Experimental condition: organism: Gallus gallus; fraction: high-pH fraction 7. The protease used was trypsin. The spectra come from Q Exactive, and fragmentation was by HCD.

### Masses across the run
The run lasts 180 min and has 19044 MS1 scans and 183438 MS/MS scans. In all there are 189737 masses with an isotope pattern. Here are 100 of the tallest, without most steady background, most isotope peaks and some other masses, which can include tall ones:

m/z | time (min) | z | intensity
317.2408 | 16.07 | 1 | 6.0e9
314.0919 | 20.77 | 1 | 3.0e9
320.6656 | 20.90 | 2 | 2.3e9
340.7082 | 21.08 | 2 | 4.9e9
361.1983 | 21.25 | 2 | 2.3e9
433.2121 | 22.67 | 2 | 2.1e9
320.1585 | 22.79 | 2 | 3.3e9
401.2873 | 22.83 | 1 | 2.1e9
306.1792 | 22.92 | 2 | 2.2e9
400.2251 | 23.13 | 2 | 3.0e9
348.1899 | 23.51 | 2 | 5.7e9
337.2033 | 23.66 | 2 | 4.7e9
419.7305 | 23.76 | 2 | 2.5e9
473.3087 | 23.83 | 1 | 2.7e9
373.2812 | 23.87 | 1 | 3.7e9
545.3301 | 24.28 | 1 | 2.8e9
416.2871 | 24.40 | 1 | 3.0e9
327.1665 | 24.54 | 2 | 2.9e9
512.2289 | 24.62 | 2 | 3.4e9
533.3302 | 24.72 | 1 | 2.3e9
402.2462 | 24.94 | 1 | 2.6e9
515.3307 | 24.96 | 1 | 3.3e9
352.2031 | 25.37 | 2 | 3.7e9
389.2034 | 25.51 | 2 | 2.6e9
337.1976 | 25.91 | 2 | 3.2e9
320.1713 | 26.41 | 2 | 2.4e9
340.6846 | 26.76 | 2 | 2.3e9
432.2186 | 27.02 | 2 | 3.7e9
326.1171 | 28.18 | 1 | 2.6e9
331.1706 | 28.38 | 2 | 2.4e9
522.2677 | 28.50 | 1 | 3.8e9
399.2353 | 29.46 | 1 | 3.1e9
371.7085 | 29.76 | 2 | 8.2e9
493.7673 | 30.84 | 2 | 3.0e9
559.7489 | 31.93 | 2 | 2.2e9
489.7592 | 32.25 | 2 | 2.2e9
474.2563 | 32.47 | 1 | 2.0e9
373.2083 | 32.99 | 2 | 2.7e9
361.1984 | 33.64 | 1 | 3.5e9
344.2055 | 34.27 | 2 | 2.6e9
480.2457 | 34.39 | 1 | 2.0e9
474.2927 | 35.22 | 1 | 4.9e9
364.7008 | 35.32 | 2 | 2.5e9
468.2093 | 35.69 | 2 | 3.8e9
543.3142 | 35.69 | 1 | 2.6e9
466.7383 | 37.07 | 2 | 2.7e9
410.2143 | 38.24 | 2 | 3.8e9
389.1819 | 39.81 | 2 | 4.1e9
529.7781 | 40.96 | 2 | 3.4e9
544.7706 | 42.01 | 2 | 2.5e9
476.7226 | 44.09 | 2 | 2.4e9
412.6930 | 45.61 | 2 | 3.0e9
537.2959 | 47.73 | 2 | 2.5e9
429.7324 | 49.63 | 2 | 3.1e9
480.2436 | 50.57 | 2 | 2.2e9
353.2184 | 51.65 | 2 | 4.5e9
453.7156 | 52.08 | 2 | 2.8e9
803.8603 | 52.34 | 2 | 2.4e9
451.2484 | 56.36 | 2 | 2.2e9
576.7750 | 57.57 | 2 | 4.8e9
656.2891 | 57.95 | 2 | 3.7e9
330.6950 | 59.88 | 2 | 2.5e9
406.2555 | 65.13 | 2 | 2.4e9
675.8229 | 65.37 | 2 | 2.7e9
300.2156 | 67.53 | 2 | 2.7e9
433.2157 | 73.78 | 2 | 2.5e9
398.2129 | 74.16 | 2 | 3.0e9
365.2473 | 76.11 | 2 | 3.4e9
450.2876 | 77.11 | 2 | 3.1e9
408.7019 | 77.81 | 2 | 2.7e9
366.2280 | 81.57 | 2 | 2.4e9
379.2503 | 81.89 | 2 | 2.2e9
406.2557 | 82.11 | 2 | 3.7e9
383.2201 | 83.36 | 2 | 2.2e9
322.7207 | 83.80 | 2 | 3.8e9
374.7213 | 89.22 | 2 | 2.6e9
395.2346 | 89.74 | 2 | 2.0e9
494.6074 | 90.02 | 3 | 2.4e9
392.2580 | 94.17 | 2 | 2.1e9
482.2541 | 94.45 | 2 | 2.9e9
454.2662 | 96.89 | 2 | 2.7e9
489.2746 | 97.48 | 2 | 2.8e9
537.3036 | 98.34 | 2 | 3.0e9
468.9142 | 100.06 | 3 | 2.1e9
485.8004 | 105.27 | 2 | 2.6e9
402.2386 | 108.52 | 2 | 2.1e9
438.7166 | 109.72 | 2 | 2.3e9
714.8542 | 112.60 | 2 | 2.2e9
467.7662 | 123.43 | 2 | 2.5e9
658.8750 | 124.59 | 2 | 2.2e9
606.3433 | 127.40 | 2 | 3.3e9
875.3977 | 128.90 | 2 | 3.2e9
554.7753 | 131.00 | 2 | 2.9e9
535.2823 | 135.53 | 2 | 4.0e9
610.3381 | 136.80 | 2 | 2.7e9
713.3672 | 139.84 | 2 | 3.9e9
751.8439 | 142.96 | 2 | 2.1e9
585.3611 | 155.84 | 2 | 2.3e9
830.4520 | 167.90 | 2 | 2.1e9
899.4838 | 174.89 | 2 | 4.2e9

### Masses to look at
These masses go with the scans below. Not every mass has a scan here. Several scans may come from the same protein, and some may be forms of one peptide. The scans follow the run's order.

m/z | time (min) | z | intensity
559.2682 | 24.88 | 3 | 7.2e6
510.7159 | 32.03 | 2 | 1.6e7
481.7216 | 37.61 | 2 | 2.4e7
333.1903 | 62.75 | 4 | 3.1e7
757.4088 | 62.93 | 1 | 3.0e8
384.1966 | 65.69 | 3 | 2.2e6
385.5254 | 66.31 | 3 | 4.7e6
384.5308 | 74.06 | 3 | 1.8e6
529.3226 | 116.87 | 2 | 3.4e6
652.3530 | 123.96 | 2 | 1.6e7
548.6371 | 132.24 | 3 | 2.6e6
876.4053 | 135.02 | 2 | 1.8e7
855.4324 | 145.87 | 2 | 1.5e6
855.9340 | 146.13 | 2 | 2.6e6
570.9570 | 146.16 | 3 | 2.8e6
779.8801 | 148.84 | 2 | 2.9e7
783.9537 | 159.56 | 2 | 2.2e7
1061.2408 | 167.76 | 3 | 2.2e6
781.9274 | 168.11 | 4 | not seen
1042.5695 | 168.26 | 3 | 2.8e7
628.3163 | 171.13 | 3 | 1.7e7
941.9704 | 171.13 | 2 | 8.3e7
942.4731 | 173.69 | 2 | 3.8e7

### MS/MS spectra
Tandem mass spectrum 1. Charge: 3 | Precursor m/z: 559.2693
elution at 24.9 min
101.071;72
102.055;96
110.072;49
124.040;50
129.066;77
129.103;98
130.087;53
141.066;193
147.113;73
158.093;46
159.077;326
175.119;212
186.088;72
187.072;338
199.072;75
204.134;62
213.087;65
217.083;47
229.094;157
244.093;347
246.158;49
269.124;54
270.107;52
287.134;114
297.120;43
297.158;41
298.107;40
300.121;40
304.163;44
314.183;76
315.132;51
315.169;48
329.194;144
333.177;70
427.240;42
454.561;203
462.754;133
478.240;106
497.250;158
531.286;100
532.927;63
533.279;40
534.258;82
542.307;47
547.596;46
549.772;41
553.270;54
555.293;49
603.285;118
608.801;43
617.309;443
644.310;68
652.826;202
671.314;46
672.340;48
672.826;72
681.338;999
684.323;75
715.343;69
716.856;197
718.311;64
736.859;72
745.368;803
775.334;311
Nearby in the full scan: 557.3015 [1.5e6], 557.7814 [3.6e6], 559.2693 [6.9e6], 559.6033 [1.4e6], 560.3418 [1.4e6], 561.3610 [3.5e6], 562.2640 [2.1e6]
Assignments:
- int. GA-CO, 101.07
- imm(E), 102.06
- imm(H), 110.07
- int. GA, 129.07
- y1-NH3+, 158.09
- a2+, 159.08
- y1+, 175.12
- int. GAG, 186.09
- b2+, 187.07
- b3+, 244.09
- a4+, 287.13
- b4-H2O+, 297.12
- b4+, 315.13
- y3+, 329.19
- y8++, 427.24
- y9++, 462.75
- y15+++, 478.24
- y16+++, 497.25
- y10++, 531.29
- precursor-H2O+++, 553.27
- y5+, 555.29
- y12-NH3++, 608.80
- y12++, 617.31
- y13-NH3++, 644.31
- y13++, 652.83
- y14-NH3++, 672.83
- y14++, 681.34
- y15++, 716.86
- y16-NH3++, 736.86
- y16++, 745.37
First choice: GEGAGAN[Deamidated]GHAAARPEGPR, 0.95
From: Transducin beta like 2 (TBL2, A0A8V1AMI7)

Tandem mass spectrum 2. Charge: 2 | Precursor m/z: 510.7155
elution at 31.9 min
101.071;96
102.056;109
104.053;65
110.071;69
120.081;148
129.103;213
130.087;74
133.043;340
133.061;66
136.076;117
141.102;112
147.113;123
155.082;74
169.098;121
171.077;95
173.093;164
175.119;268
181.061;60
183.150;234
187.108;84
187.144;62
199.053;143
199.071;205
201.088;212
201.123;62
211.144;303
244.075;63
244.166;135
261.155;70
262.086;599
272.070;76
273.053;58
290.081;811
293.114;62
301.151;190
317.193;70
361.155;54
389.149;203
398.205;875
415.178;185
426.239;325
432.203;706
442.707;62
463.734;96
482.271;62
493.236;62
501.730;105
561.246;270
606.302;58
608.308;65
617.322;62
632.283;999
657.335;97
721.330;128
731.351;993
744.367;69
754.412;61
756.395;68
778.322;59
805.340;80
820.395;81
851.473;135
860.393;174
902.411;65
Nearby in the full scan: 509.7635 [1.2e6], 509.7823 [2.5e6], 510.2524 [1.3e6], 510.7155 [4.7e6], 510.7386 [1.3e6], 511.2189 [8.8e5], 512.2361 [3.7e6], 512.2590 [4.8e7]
Assignments:
- imm(E), 102.06
- a1+, 133.04
- int. AE-CO, 173.09
- y1+, 175.12
- int. AE, 201.09
- a2+, 262.09
- b2-H2O+, 272.07
- b2+, 290.08
- a3+, 361.16
- b3+, 389.15
- y3-NH3+, 415.18
- y3+, 432.20
- y4+, 561.25
- y5+, 632.28
- y6+, 731.35
- y7+, 860.39
First choice: C[Carbamidomethyl]EVAEPC[Carbamidomethyl]R, 0.99
From: Transducin beta like 2 (TBL2, A0A8V1AMI7)

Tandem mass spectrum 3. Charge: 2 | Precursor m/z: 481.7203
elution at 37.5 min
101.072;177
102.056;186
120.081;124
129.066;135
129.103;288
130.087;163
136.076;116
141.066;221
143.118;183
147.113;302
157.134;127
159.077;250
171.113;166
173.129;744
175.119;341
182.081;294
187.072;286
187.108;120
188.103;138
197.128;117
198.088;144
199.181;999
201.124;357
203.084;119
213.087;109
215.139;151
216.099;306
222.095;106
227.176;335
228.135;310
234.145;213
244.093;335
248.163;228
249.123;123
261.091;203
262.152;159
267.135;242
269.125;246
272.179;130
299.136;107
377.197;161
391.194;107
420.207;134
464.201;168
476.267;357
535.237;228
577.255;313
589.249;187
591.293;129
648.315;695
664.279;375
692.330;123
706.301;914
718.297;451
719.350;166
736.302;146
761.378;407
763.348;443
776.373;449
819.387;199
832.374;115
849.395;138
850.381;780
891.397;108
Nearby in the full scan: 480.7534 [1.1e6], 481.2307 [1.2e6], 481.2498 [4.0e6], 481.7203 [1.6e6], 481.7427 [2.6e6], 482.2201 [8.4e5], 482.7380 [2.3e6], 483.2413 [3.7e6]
Assignments:
- a2+, 159.08
- y1+, 175.12
- b2+, 187.07
- a3+, 216.10
- b3+, 244.09
- y3+, 377.20
- y4+, 476.27
- y5+, 591.29
- y6+, 648.32
- y7+, 719.35
- y8+, 776.37
- y9+, 891.40
First choice: ADGAGDVAMR, 0.99
From: Transporter associated with antigen presentation 1 (TAP1, Q5ZFP5)

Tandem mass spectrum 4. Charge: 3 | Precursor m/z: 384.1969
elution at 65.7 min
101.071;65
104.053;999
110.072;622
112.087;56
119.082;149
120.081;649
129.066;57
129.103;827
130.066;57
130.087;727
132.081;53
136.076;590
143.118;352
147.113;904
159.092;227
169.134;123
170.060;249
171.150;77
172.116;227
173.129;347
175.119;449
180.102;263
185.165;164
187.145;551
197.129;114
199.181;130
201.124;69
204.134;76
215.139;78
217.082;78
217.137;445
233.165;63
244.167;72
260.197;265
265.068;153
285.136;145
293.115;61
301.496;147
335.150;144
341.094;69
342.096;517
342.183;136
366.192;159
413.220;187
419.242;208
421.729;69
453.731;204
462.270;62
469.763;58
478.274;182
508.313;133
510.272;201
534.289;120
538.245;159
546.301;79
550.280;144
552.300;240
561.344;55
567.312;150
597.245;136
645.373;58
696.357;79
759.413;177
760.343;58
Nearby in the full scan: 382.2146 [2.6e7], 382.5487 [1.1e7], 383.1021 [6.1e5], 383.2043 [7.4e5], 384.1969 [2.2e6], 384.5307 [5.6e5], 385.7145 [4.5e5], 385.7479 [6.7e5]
Assignments:
- imm(M), 104.05
- imm(H), 110.07
- imm(F), 120.08
- y1-H2O+, 129.10
- y1-NH3+, 130.09
- y1+, 147.11
- y3++, 204.13
- a2+, 217.14
- y2+, 260.20
- y7-CH4SO++, 421.73
- y7++, 453.73
- y8-CH4SO++, 478.27
- y4+, 508.31
- y8++, 510.27
- y5+, 645.37
- y6+, 759.41
First choice: MLM[Oxidation]NHTFIK, 0.99
From: Dual specificity mitogen-activated protein kinase kinase 2 (MAP2K2, Q90891)

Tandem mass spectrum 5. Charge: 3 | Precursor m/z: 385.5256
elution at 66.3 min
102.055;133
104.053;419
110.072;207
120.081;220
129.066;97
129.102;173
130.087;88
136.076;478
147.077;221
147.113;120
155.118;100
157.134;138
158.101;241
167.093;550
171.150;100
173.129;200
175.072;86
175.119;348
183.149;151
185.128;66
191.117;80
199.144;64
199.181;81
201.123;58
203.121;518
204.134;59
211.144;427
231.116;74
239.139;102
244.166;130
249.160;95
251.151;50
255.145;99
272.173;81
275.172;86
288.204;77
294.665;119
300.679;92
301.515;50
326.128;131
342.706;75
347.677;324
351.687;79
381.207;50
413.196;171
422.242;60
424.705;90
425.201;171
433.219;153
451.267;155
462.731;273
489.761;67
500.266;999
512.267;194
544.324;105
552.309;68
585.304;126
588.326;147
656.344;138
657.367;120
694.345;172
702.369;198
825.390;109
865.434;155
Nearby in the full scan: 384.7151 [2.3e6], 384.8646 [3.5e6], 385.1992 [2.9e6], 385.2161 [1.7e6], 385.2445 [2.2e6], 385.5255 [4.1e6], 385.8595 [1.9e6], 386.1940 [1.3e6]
Assignments:
- imm(M), 104.05
- y1+, 175.12
- a2+, 203.12
- b2+, 231.12
- y2+, 288.20
- y5++, 347.68
- y6++, 413.20
- y7++, 462.73
- y8++, 512.27
- y5+, 694.35
- y6+, 825.39
First choice: MVVMVC[Carbamidomethyl]M[Oxidation]LR, 0.45 / something else, 0.55
From: Transmembrane protein 150A (tmem150ab, Q7SXK4, Danio rerio), if the peptide is right

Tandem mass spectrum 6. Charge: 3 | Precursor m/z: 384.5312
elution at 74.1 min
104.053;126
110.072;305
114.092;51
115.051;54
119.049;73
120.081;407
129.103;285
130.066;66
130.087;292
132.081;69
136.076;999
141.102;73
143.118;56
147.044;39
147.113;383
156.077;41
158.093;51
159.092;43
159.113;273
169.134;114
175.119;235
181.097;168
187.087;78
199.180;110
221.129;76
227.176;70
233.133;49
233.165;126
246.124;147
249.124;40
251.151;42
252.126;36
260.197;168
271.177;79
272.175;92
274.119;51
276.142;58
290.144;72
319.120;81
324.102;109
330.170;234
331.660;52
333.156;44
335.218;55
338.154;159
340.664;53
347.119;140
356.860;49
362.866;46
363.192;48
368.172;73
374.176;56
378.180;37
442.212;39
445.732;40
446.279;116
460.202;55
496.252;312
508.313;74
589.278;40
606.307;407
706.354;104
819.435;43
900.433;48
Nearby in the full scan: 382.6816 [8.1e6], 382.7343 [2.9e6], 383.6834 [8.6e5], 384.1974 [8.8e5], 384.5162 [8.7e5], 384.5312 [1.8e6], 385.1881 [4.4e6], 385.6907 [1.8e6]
Assignments:
- imm(M), 104.05
- imm(H), 110.07
- imm(F), 120.08
- y1-H2O+, 129.10
- y1-NH3+, 130.09
- y1+, 147.11
- a2+, 233.13
- y2+, 260.20
- precursor-CH4SO+++, 362.87
- b4-CH4SO+, 442.21
- y7++, 445.73
- y4+, 508.31
First choice: M[Oxidation]LMNHTFIK picked at isotope +1, 0.55 / MLM[Oxidation]NHTFIK picked at isotope +1, 0.10 / something else, 0.35
From: Dual specificity mitogen-activated protein kinase kinase 2 (MAP2K2, Q90891), if the peptide is right

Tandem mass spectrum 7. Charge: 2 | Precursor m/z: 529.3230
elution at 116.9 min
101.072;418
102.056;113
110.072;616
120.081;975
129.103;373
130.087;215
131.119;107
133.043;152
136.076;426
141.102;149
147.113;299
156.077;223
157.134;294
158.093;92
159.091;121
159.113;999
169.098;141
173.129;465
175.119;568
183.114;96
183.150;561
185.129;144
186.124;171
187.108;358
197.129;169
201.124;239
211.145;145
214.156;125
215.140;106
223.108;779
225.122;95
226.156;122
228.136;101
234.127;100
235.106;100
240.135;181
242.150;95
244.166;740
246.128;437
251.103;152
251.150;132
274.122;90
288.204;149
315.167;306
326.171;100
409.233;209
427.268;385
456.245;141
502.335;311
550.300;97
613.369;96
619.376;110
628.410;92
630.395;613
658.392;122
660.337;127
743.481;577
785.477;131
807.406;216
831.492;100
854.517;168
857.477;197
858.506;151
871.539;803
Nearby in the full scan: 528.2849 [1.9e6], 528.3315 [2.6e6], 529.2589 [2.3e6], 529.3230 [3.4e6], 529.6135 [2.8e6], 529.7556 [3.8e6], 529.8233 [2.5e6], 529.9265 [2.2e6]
Assignments:
- imm(Q), 101.07
- y1-NH3+, 158.09
- a2+, 159.11
- b2-H2O+, 169.10
- y1+, 175.12
- b2+, 187.11
- y2+, 288.20
- b3+, 315.17
- y7-H2O++, 427.27
- y4+, 502.34
- y5-NH3+, 613.37
- y5+, 630.40
- y6+, 743.48
- y7-NH3+, 854.52
- y7+, 871.54
First choice: SVQIQTLLR, 0.95
From: Transmembrane p24 trafficking protein 5 (TMED5, A0A8V0ZM00)

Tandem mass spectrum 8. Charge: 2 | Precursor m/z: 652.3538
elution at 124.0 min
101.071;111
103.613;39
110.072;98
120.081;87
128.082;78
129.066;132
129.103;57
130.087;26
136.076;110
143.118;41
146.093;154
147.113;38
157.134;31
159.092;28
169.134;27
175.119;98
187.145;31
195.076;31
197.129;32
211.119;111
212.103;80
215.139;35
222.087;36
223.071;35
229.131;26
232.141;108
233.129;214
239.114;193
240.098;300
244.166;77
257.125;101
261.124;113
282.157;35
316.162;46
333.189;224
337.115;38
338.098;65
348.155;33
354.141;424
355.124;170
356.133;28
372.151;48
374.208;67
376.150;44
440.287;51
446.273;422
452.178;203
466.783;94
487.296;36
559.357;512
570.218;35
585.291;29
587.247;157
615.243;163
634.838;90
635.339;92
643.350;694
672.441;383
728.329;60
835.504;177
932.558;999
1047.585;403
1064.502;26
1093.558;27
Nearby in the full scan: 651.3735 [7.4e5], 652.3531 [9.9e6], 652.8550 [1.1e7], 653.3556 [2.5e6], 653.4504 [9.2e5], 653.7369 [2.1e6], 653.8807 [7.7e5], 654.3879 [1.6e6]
Assignments:
- a1+, 101.07
- imm(Y), 136.08
- y1+, 175.12
- int. LT-CO, 187.15
- int. LT-H2O, 197.13
- int. LT, 215.14
- a2+, 229.13
- y2+, 232.14
- int. PY-CO, 233.13
- b2-H2O+, 239.11
- b2-NH3+, 240.10
- b2+, 257.13
- int. PY, 261.12
- y3-NH3+, 316.16
- y3+, 333.19
- b3-H2O+, 354.14
- b3-NH3+, 355.12
- b3+, 372.15
- int. PYL, 374.21
- int. DPY, 376.15
- y4+, 446.27
- b4-NH3+, 452.18
- y8++, 466.78
- int. PYLL, 487.30
- y5+, 559.36
- b5-NH3+, 615.24
- precursor-H2O++, 643.35
- y6+, 672.44
- b6-NH3+, 728.33
- y7+, 835.50
- y8+, 932.56
- y9+, 1047.59
First choice: QQDPYLLLTGR, 0.99
From: Transducin beta like 2 (TBL2, A0A8V1AMI7)

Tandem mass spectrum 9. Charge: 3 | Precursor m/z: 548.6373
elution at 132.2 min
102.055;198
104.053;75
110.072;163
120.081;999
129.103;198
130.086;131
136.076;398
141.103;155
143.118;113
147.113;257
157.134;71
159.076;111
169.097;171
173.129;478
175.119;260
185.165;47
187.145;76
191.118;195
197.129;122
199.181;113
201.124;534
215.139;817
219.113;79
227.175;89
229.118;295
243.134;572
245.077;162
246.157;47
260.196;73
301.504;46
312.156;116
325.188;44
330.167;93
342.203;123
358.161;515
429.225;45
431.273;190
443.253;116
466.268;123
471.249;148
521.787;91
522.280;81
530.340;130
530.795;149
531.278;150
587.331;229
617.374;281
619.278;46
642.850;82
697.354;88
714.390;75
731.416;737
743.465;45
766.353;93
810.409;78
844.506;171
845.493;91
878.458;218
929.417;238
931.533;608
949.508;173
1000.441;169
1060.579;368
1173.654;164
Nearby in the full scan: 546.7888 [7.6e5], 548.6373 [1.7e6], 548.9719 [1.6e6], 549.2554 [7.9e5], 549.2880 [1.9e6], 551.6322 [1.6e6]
Assignments:
- imm(E), 102.06
- int. SI-CO, 173.13
- y1+, 175.12
- int. IL-CO, 199.18
- int. SI, 201.12
- a2+, 215.14
- int. IL, 227.18
- int. DI, 229.12
- b2+, 243.13
- int. ED, 245.08
- y2+, 246.16
- a3+, 330.17
- int. DIL, 342.20
- b3+, 358.16
- y3+, 431.27
- a4+, 443.25
- y8++, 466.27
- b4+, 471.25
- y9-H2O++, 521.79
- y9-NH3++, 522.28
- y4+, 530.34
- y9++, 530.80
- y10++, 587.33
- y5+, 617.37
- y6-NH3+, 714.39
- y6+, 731.42
- y7+, 844.51
- y8+, 931.53
- y9+, 1060.58
- y10+, 1173.65
First choice: LEDILESINSVK[Carbamidomethyl]AR, 0.90
From: Transmembrane p24 trafficking protein 5 (TMED5, A0A8V0ZM00)

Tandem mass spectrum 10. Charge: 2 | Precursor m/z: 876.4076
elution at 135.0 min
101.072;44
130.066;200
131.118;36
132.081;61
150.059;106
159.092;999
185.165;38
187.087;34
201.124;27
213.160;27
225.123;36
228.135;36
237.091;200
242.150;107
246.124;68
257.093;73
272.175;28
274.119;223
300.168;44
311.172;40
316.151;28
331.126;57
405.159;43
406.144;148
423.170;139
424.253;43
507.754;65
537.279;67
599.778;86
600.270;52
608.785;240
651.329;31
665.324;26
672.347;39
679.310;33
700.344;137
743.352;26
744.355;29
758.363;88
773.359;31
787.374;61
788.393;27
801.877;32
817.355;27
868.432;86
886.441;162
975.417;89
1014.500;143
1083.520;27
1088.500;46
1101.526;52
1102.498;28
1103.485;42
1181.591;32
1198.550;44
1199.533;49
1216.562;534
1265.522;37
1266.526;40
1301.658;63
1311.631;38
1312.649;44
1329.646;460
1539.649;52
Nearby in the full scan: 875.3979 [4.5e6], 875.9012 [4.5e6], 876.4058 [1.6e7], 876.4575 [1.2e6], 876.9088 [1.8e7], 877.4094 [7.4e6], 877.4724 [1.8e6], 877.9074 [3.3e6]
Assignments:
- imm(Q), 101.07
- y1+, 150.06
- imm(W), 159.09
- b2-NH3+, 225.12
- int. VQ, 228.14
- y2+, 237.09
- b2+, 242.15
- int. WS-CO, 246.12
- int. WS, 274.12
- int. SDI, 316.15
- int. QSD, 331.13
- y3-H2O+, 405.16
- y3+, 423.17
- b9++, 507.75
- b5+, 537.28
- b11-H2O++, 599.78
- b11-NH3++, 600.27
- b11++, 608.79
- b12++, 665.32
- a6+, 672.35
- b6+, 700.34
- b13++, 758.36
- b7+, 787.37
- b14++, 801.88
- b8-H2O+, 868.43
- b8+, 886.44
- b9+, 1014.50
- b10-H2O+, 1083.52
- b10+, 1101.53
- b11-H2O+, 1198.55
- b11-NH3+, 1199.53
- b11+, 1216.56
- a12+, 1301.66
- b12-H2O+, 1311.63
- b12+, 1329.65
First choice: LQGTHYSVQSDIWSM, 0.99
From: Dual specificity mitogen-activated protein kinase kinase 2 (MAP2K2, Q90891) (or a close relative)

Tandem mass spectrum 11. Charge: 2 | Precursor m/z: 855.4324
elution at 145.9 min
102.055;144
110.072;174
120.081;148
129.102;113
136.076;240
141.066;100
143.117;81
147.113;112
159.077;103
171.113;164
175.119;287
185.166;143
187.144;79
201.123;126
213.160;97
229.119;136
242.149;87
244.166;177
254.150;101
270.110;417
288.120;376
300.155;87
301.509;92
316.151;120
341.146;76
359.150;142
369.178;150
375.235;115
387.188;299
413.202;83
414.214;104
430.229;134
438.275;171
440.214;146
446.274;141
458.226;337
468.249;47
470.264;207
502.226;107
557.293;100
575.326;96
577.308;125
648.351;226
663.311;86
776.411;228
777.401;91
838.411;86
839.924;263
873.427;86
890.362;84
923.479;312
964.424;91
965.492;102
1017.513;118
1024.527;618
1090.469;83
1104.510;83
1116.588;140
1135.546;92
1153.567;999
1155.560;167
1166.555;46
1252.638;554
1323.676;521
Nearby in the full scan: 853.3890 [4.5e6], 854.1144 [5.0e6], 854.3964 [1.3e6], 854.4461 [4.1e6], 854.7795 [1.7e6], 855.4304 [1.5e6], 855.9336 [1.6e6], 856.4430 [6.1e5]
Assignments:
- imm(E), 102.06
- imm(F), 120.08
- b2-H2O+, 141.07
- int. VA-CO, 143.12
- b2+, 159.08
- int. VA, 171.11
- y1+, 175.12
- int. TV, 201.12
- int. EV, 229.12
- b3-H2O+, 270.11
- b3+, 288.12
- int. EVA, 300.16
- int. SEV, 316.15
- b4-H2O+, 369.18
- y3+, 375.24
- b4+, 387.19
- a5+, 430.23
- b5-H2O+, 440.21
- y4+, 446.27
- b5+, 458.23
- b6+, 557.29
- y5+, 577.31
- y6+, 648.35
- y7+, 776.41
- y8+, 923.48
- y9+, 1024.53
- y10+, 1153.57
- y11+, 1252.64
- y12+, 1323.68
First choice: ASEVAVETFQAMATVR, 0.99
From: Transporter associated with antigen presentation 1 (TAP1, Q5ZFP5)

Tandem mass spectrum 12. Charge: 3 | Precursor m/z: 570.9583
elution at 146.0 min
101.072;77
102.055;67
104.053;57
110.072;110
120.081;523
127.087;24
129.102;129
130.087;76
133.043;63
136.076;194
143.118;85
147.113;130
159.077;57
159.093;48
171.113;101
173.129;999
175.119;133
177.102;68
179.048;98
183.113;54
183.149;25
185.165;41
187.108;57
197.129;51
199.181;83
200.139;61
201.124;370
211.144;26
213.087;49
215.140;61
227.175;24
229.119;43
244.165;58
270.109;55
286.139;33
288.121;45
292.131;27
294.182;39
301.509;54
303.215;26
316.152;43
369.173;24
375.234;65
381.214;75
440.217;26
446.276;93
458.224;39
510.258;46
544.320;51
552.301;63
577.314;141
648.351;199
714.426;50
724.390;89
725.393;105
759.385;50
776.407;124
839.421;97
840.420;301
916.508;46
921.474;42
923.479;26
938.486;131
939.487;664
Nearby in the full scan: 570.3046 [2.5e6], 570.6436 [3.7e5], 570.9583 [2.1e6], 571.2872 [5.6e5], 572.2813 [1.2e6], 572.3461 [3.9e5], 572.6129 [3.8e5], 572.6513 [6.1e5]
Assignments:
- imm(Q), 101.07
- imm(E), 102.06
- imm(M), 104.05
- imm(F), 120.08
- b2+, 159.08
- y1+, 175.12
- b3-H2O+, 270.11
- b3+, 288.12
- int. SEV, 316.15
- b4-H2O+, 369.17
- y3+, 375.23
- b5-H2O+, 440.22
- y4+, 446.28
- b5+, 458.22
- y5+, 577.31
- y6+, 648.35
- y7-NH3+, 759.39
- y7+, 776.41
- y8+, 923.48
First choice: ASEVAVETFQAMATVR picked at isotope +1, 0.99
From: Transporter associated with antigen presentation 1 (TAP1, Q5ZFP5)

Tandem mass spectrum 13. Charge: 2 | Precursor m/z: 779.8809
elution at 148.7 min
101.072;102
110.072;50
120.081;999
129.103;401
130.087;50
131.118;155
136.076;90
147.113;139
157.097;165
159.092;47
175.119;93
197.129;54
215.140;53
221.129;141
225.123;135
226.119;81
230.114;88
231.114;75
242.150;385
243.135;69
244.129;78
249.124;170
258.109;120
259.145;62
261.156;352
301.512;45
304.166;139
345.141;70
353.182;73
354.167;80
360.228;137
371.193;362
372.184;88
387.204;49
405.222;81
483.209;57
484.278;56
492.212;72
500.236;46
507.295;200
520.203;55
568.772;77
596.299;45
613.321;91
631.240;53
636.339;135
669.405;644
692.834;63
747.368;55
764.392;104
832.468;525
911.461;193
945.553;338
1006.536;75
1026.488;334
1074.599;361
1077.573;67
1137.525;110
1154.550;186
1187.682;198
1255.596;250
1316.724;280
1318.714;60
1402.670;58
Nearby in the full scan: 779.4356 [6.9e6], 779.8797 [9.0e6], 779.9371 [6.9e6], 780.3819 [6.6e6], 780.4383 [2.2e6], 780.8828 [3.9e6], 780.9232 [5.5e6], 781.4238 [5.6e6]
Assignments:
- imm(Q), 101.07
- imm(F), 120.08
- a2+, 129.10
- y1-NH3+, 130.09
- y1+, 147.11
- b2+, 157.10
- int. FT-CO, 221.13
- int. TQ, 230.11
- int. FT-H2O, 231.11
- y2-NH3+, 244.13
- int. FT, 249.12
- int. QE, 258.11
- y2+, 261.16
- b3+, 304.17
- int. TQD, 345.14
- y3+, 360.23
- b4-H2O+, 387.20
- int. FTQD, 492.21
- y4+, 507.30
- int. DFQE, 520.20
- y9-H2O++, 568.77
- y5+, 636.34
- y11-H2O++, 692.83
- y6-NH3+, 747.37
- y6+, 764.39
- y7+, 911.46
- y8+, 1026.49
- y9-NH3+, 1137.53
- y9+, 1154.55
- y10+, 1255.60
- y11+, 1402.67
First choice: GVFTQDFQEFVNK, 0.99
From: Dual specificity mitogen-activated protein kinase kinase 2 (MAP2K2, Q90891)

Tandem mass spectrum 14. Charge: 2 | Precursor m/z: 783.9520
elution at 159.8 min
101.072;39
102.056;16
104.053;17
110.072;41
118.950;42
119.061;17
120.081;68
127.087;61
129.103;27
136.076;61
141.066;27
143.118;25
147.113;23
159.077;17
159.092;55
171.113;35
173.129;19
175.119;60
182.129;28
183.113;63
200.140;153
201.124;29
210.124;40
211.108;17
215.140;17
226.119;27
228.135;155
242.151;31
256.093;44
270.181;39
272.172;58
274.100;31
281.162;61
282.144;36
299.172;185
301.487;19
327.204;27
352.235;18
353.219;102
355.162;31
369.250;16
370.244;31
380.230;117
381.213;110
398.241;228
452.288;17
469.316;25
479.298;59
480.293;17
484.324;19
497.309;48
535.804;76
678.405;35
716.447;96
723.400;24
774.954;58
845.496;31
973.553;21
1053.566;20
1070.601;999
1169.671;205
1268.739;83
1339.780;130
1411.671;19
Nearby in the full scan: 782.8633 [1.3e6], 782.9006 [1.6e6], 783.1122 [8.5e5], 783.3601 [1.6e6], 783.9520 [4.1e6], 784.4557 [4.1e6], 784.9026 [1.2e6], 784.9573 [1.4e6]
Assignments:
- a1+, 101.07
- imm(E), 102.06
- imm(F), 120.08
- int. VA-CO, 143.12
- int. VA, 171.11
- y1+, 175.12
- a2+, 200.14
- b2-H2O+, 210.12
- b2-NH3+, 211.11
- int. PQ, 226.12
- b2+, 228.14
- int. VAV, 270.18
- b3-H2O+, 281.16
- b3-NH3+, 282.14
- b3+, 299.17
- int. PQE, 355.16
- int. VAVV, 369.25
- a4+, 370.24
- b4-H2O+, 380.23
- b4-NH3+, 381.21
- b4+, 398.24
- a5+, 469.32
- b5-H2O+, 479.30
- b5+, 497.31
- y9++, 535.80
- y6+, 716.45
- precursor-H2O++, 774.95
- y7+, 845.50
- y8+, 973.55
- y9-NH3+, 1053.57
- y9+, 1070.60
- y10+, 1169.67
- y11+, 1268.74
- y12+, 1339.78
First choice: QVAVVPQEPLLFAR, 0.99
From: Transporter associated with antigen presentation 1 (TAP1, Q5ZFP5)

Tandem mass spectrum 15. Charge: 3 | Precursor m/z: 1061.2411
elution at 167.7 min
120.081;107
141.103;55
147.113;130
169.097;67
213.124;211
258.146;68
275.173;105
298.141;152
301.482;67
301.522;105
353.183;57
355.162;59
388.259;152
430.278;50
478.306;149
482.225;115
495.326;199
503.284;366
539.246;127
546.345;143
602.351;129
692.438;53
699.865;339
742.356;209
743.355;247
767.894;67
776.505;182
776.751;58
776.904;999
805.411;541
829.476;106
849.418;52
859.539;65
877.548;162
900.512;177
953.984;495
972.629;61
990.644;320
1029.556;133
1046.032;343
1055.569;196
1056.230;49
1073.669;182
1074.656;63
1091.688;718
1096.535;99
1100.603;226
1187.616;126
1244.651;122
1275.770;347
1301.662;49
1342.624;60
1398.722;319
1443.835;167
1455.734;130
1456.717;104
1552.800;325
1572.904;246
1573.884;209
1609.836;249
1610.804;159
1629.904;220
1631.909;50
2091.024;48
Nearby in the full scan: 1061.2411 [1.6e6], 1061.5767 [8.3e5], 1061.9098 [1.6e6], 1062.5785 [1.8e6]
Assignments:
- int. PA-CO, 141.10
- y1+, 147.11
- int. PA, 169.10
- y2-NH3+, 258.15
- y2+, 275.17
- int. PAE, 298.14
- int. PSPA, 353.18
- int. PAEG, 355.16
- y3+, 388.26
- b8-H2O++, 430.28
- b4-NH3+, 478.31
- int. PSPAE, 482.23
- b4+, 495.33
- y4+, 503.28
- int. PSPAEG, 539.25
- b10++, 546.35
- y5+, 602.35
- y14++, 699.87
- y16-H2O++, 767.89
- b7+, 776.51
- y16++, 776.90
- y17++, 805.41
- y7+, 829.48
- b8-H2O+, 859.54
- b8+, 877.55
- y8+, 900.51
- y20++, 953.98
- b9-H2O+, 972.63
- b9+, 990.64
- y9+, 1029.56
- y22++, 1046.03
- precursor-NH3+++, 1055.57
- b10-H2O+, 1073.67
- b10-NH3+, 1074.66
- b10+, 1091.69
- y23++, 1096.54
- y10+, 1100.60
- y11+, 1187.62
- y12+, 1244.65
- b12+, 1275.77
- y13+, 1301.66
- y14+, 1398.72
- b14+, 1443.84
- y15+, 1455.73
- y16+, 1552.80
- b15+, 1572.90
- y17+, 1609.84
- b16+, 1629.90
- y22+, 2091.02
First choice: K[Carbamidomethyl]PVLPALTITPSPAEGPGPGGSAEANLVDLQK, 0.55 / [Carbamidomethyl]-KPVLPALTITPSPAEGPGPGGSAEANLVDLQK, 0.15 / something else, 0.30
From: Dual specificity mitogen-activated protein kinase kinase 2 (MAP2K2, Q90891), if the peptide is right

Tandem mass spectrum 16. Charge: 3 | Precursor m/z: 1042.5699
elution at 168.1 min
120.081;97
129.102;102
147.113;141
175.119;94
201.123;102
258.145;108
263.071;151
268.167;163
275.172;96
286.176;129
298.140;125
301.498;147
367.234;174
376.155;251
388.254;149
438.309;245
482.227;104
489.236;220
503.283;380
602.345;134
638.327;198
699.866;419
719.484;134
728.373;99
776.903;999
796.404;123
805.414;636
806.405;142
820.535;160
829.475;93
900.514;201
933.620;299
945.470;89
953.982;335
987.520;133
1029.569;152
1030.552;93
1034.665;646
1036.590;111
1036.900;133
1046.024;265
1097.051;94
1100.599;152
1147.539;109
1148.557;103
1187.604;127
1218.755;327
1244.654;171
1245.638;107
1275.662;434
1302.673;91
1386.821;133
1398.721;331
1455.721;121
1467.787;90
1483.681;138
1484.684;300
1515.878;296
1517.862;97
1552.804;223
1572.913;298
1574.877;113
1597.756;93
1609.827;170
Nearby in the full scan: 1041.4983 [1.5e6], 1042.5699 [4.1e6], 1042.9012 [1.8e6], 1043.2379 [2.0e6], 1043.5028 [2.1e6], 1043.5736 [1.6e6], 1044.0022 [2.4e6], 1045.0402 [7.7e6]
Assignments:
- y1-H2O+, 129.10
- y1+, 147.11
- y2-NH3+, 258.15
- int. ALT-H2O, 268.17
- y2+, 275.17
- int. ALT, 286.18
- int. PAE, 298.14
- y3+, 388.25
- b4+, 438.31
- int. PSPAE, 482.23
- y4+, 503.28
- y5+, 602.35
- y14++, 699.87
- b7+, 719.48
- y15++, 728.37
- y16++, 776.90
- y17-H2O++, 796.40
- y17++, 805.41
- b8+, 820.54
- y7+, 829.48
- y8+, 900.51
- b9+, 933.62
- y20-NH3++, 945.47
- y20++, 953.98
- y9+, 1029.57
- b10+, 1034.67
- y22++, 1046.02
- y10+, 1100.60
- b12+, 1218.76
- y12+, 1244.65
- b14+, 1386.82
- y14+, 1398.72
- y15+, 1455.72
- b15+, 1515.88
- y16+, 1552.80
- b16+, 1572.91
- y17+, 1609.83
First choice: KPVLPALTITPSPAEGPGPGGSAEANLVDLQK picked at isotope +1, 0.99
From: Dual specificity mitogen-activated protein kinase kinase 2 (MAP2K2, Q90891)

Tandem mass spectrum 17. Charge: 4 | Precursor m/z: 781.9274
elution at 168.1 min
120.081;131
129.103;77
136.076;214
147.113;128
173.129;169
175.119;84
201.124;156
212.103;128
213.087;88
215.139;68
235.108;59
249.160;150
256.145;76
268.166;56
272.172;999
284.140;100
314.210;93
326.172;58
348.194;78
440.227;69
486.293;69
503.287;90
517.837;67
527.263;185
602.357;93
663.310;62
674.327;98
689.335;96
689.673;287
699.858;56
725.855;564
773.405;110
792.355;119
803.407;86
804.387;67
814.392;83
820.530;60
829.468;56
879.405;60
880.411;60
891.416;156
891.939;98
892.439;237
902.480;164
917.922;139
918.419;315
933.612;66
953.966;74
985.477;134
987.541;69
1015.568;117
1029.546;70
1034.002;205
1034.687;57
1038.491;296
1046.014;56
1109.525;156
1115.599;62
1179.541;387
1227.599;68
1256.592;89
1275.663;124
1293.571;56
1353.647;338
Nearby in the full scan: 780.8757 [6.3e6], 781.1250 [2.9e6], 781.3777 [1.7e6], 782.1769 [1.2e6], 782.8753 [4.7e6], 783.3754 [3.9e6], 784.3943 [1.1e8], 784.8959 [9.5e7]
Assignments:
- y1-H2O+, 129.10
- y1+, 147.11
- y4+, 503.29
- b10++, 517.84
- y5+, 602.36
- y14++, 699.86
- b8+, 820.53
- y7+, 829.47
- b9+, 933.61
- y20++, 953.97
- y9+, 1029.55
- y22++, 1046.01
- y12-NH3+, 1227.60
First choice: KPVLPALTITPSPAEGPGPGGSAEANLVDLQK, 0.90
From: Dual specificity mitogen-activated protein kinase kinase 2 (MAP2K2, Q90891)
Apparently also in the isolation window: GGPPFAFVEFEDPR (2+, m/z 782.87): y1+ 175.12, b3+ 212.10, y2+ 272.17, b6+ 527.26, y5+ 663.31, b7+ 674.33, y6+ 792.36, y7+ 891.42, y8+ 1038.49, y9+ 1109.53, y10+ 1256.59, b12+ 1293.57, y11+ 1353.65

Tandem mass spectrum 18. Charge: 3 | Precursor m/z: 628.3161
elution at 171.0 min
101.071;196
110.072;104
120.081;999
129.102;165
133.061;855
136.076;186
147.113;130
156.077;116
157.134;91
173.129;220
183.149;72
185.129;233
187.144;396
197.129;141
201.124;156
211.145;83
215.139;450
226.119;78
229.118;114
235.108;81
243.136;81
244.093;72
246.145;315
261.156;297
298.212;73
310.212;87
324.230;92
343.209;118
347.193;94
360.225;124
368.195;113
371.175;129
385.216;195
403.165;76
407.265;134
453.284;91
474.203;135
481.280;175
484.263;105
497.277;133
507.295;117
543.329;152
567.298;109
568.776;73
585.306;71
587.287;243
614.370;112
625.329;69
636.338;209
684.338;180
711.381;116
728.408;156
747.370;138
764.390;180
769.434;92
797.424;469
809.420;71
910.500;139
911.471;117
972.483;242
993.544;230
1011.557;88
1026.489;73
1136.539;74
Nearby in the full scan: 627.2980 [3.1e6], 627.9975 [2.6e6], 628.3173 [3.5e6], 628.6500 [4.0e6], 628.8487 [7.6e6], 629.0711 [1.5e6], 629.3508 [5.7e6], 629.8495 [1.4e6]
Compared with scan 13, the neutral mass is about 324.18 Da heavier. Shared peaks include that scan's y1+, y2+, y3+, y4+, y5+, y6+, y7+ and y8+. Moved by the same mass: that scan's b2+ to 481.28 (b5+ here).
Assignments:
- imm(Q), 101.07
- imm(F), 120.08
- y1-H2O+, 129.10
- y1+, 147.11
- a2+, 183.15
- b2+, 211.15
- y2+, 261.16
- y3+, 360.23
- int. PNGV, 368.20
- a5+, 453.28
- b5+, 481.28
- y4+, 507.30
- y9-H2O++, 568.78
- y5+, 636.34
- b7-H2O+, 711.38
- y6-NH3+, 747.37
- y6+, 764.39
- y7+, 911.47
- b9+, 972.48
- y8+, 1026.49
- y9-H2O+, 1136.54
First choice: LPNGVFTQDFQEFVNK, 0.99
From: Dual specificity mitogen-activated protein kinase kinase 2 (MAP2K2, Q90891)

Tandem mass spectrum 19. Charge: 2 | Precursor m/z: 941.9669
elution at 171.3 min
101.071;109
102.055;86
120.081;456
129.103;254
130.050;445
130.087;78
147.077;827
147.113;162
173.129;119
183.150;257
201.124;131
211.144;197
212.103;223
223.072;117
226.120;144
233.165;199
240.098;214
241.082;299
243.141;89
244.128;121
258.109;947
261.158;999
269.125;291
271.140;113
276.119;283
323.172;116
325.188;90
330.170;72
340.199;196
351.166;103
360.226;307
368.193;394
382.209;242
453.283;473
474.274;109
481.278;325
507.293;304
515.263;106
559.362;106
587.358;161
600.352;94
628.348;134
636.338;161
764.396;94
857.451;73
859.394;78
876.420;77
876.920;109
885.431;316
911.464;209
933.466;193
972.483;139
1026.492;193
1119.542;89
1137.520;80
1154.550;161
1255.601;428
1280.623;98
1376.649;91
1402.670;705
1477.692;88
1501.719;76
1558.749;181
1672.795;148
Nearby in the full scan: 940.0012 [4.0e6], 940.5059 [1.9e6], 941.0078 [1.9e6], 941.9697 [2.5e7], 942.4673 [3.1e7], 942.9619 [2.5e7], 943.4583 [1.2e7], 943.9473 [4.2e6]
Same neutral mass as scan 18, in a different charge state and at about the same time. The peaks in common include that scan's y1+, y2+, y3+, y4+, y5+, y6+, y7+ and y8+.
Assignments:
- imm(Q), 101.07
- imm(E), 102.06
- imm(F), 120.08
- y1-H2O+, 129.10
- y1-NH3+, 130.09
- y1+, 147.11
- a2+, 183.15
- b2+, 211.14
- int. PN, 212.10
- int. QE-H2O, 240.10
- y2-NH3+, 244.13
- int. QE, 258.11
- y2+, 261.16
- int. PNG, 269.13
- int. NGV, 271.14
- b3+, 325.19
- y3+, 360.23
- int. PNGV, 368.19
- b4+, 382.21
- a5+, 453.28
- b5+, 481.28
- y4+, 507.29
- int. PNGVF, 515.26
- a6+, 600.35
- b6+, 628.35
- y5+, 636.34
- y6+, 764.40
- b8+, 857.45
- y15-H2O++, 876.42
- y15-NH3++, 876.92
- y15++, 885.43
- y7+, 911.46
- precursor-NH3++, 933.47
- b9+, 972.48
- y8+, 1026.49
- b10+, 1119.54
- y9-NH3+, 1137.52
- y9+, 1154.55
- y10+, 1255.60
- b12+, 1376.65
- y11+, 1402.67
- y12+, 1501.72
- y13+, 1558.75
- y14+, 1672.80
First choice: LPNGVFTQDFQEFVNK, 0.99
From: Dual specificity mitogen-activated protein kinase kinase 2 (MAP2K2, Q90891)

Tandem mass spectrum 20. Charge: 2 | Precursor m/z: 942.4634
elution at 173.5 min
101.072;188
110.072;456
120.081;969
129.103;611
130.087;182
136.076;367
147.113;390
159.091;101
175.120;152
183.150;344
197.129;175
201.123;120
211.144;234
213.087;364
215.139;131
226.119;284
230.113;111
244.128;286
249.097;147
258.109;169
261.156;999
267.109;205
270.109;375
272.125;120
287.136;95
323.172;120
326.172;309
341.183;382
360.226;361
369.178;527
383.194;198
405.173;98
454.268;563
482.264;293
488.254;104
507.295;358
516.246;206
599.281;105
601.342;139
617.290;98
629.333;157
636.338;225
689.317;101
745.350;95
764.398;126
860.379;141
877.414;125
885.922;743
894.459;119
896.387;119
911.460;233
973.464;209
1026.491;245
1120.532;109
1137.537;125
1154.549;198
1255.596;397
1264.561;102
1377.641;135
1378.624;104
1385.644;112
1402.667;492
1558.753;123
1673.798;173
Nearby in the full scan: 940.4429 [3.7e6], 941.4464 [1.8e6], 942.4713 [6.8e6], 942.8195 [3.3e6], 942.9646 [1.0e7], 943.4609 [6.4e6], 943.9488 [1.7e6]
Relative to scan 18, the neutral mass is about 0.99 Da heavier. Recurring here: that scan's y1+, y2+, y3+, y4+, y5+, y6+, y7+ and y8+. Shifted by that mass: scan 18's b5+ to 482.26, b9+ to 973.46.
Assignments:
- imm(Q), 101.07
- imm(F), 120.08
- y1-H2O+, 129.10
- y1-NH3+, 130.09
- y1+, 147.11
- a2+, 183.15
- b2+, 211.14
- int. PN[Deamidated], 213.09
- int. TQ, 230.11
- y2-NH3+, 244.13
- int. QE, 258.11
- y2+, 261.16
- int. PN[Deamidated]G, 270.11
- int. N[Deamidated]GV, 272.13
- b3+, 326.17
- y3+, 360.23
- int. PN[Deamidated]GV, 369.18
- b4+, 383.19
- a5+, 454.27
- b5+, 482.26
- y4+, 507.30
- int. PN[Deamidated]GVF, 516.25
- b6+, 629.33
- y5+, 636.34
- y6+, 764.40
- y15-NH3++, 877.41
- y15++, 885.92
- y7+, 911.46
- b9+, 973.46
- y8+, 1026.49
- b10+, 1120.53
- y9-NH3+, 1137.54
- y9+, 1154.55
- y10+, 1255.60
- b12+, 1377.64
- y11-NH3+, 1385.64
- y11+, 1402.67
- y13+, 1558.75
- y14+, 1673.80
First choice: LPN[Deamidated]GVFTQDFQEFVNK, 0.99
From: Dual specificity mitogen-activated protein kinase kinase 2 (MAP2K2, Q90891)

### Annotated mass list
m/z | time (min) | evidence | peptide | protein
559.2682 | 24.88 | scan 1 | GEGAGAN[Deamidated]GHAAARPEGPR | TBL2
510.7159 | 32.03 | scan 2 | C[Carbamidomethyl]EVAEPC[Carbamidomethyl]R | TBL2
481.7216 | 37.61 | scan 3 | ADGAGDVAMR | TAP1
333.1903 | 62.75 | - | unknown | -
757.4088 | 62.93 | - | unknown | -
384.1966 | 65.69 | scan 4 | MLM[Oxidation]NHTFIK | MAP2K2
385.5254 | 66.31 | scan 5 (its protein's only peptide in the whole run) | MVVMVC[Carbamidomethyl]M[Oxidation]LR (only a guess) | tmem150ab, if the peptide is right (rests on one peptide)
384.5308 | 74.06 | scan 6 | M[Oxidation]LMNHTFIK picked at isotope +1 (uncertain) | MAP2K2, if the peptide is right
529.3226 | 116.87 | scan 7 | SVQIQTLLR | TMED5
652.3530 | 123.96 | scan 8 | QQDPYLLLTGR | TBL2
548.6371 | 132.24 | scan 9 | LEDILESINSVK[Carbamidomethyl]AR | TMED5
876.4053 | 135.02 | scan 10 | LQGTHYSVQSDIWSM | MAP2K2 (or a close relative)
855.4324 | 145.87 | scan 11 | ASEVAVETFQAMATVR | TAP1
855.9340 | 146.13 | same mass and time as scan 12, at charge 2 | ASEVAVETFQAMATVR picked at isotope +1 | TAP1
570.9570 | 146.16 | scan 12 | ASEVAVETFQAMATVR picked at isotope +1 | TAP1
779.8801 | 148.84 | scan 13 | GVFTQDFQEFVNK | MAP2K2
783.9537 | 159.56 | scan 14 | QVAVVPQEPLLFAR | TAP1
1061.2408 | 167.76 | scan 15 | K[Carbamidomethyl]PVLPALTITPSPAEGPGPGGSAEANLVDLQK (uncertain) | MAP2K2, if the peptide is right
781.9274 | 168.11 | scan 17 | KPVLPALTITPSPAEGPGPGGSAEANLVDLQK | MAP2K2
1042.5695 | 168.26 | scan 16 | KPVLPALTITPSPAEGPGPGGSAEANLVDLQK picked at isotope +1 | MAP2K2
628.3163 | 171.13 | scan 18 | LPNGVFTQDFQEFVNK | MAP2K2
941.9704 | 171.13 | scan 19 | LPNGVFTQDFQEFVNK | MAP2K2
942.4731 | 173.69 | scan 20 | LPN[Deamidated]GVFTQDFQEFVNK | MAP2K2

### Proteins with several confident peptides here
- Scans 1, 2 and 8: 3 peptides of Transducin beta like 2 (TBL2, A0A8V1AMI7). These scans cover residues 38-55 and 311-329 of its 440 residues.
- Scans 3, 11, 12 and 14: 3 peptides of Transporter associated with antigen presentation 1 (TAP1, Q5ZFP5). These scans cover residues 108-117, 193-208 and 409-422 of its 590 residues.
- Scans 4, 10, 13, 16, 17, 18, 19 and 20: 5 peptides of Dual specificity mitogen-activated protein kinase kinase 2 (MAP2K2, Q90891). These scans cover residues 6-37, 237-251, 331-346 and 360-368 of its 398 residues. 1 of the peptides could also come from a close relative. Scans 6 and 15 may belong here too.
- Scans 7 and 9: 2 peptides of Transmembrane p24 trafficking protein 5 (TMED5, A0A8V0ZM00). These scans cover residues 246-259 and 263-271 of its 322 residues.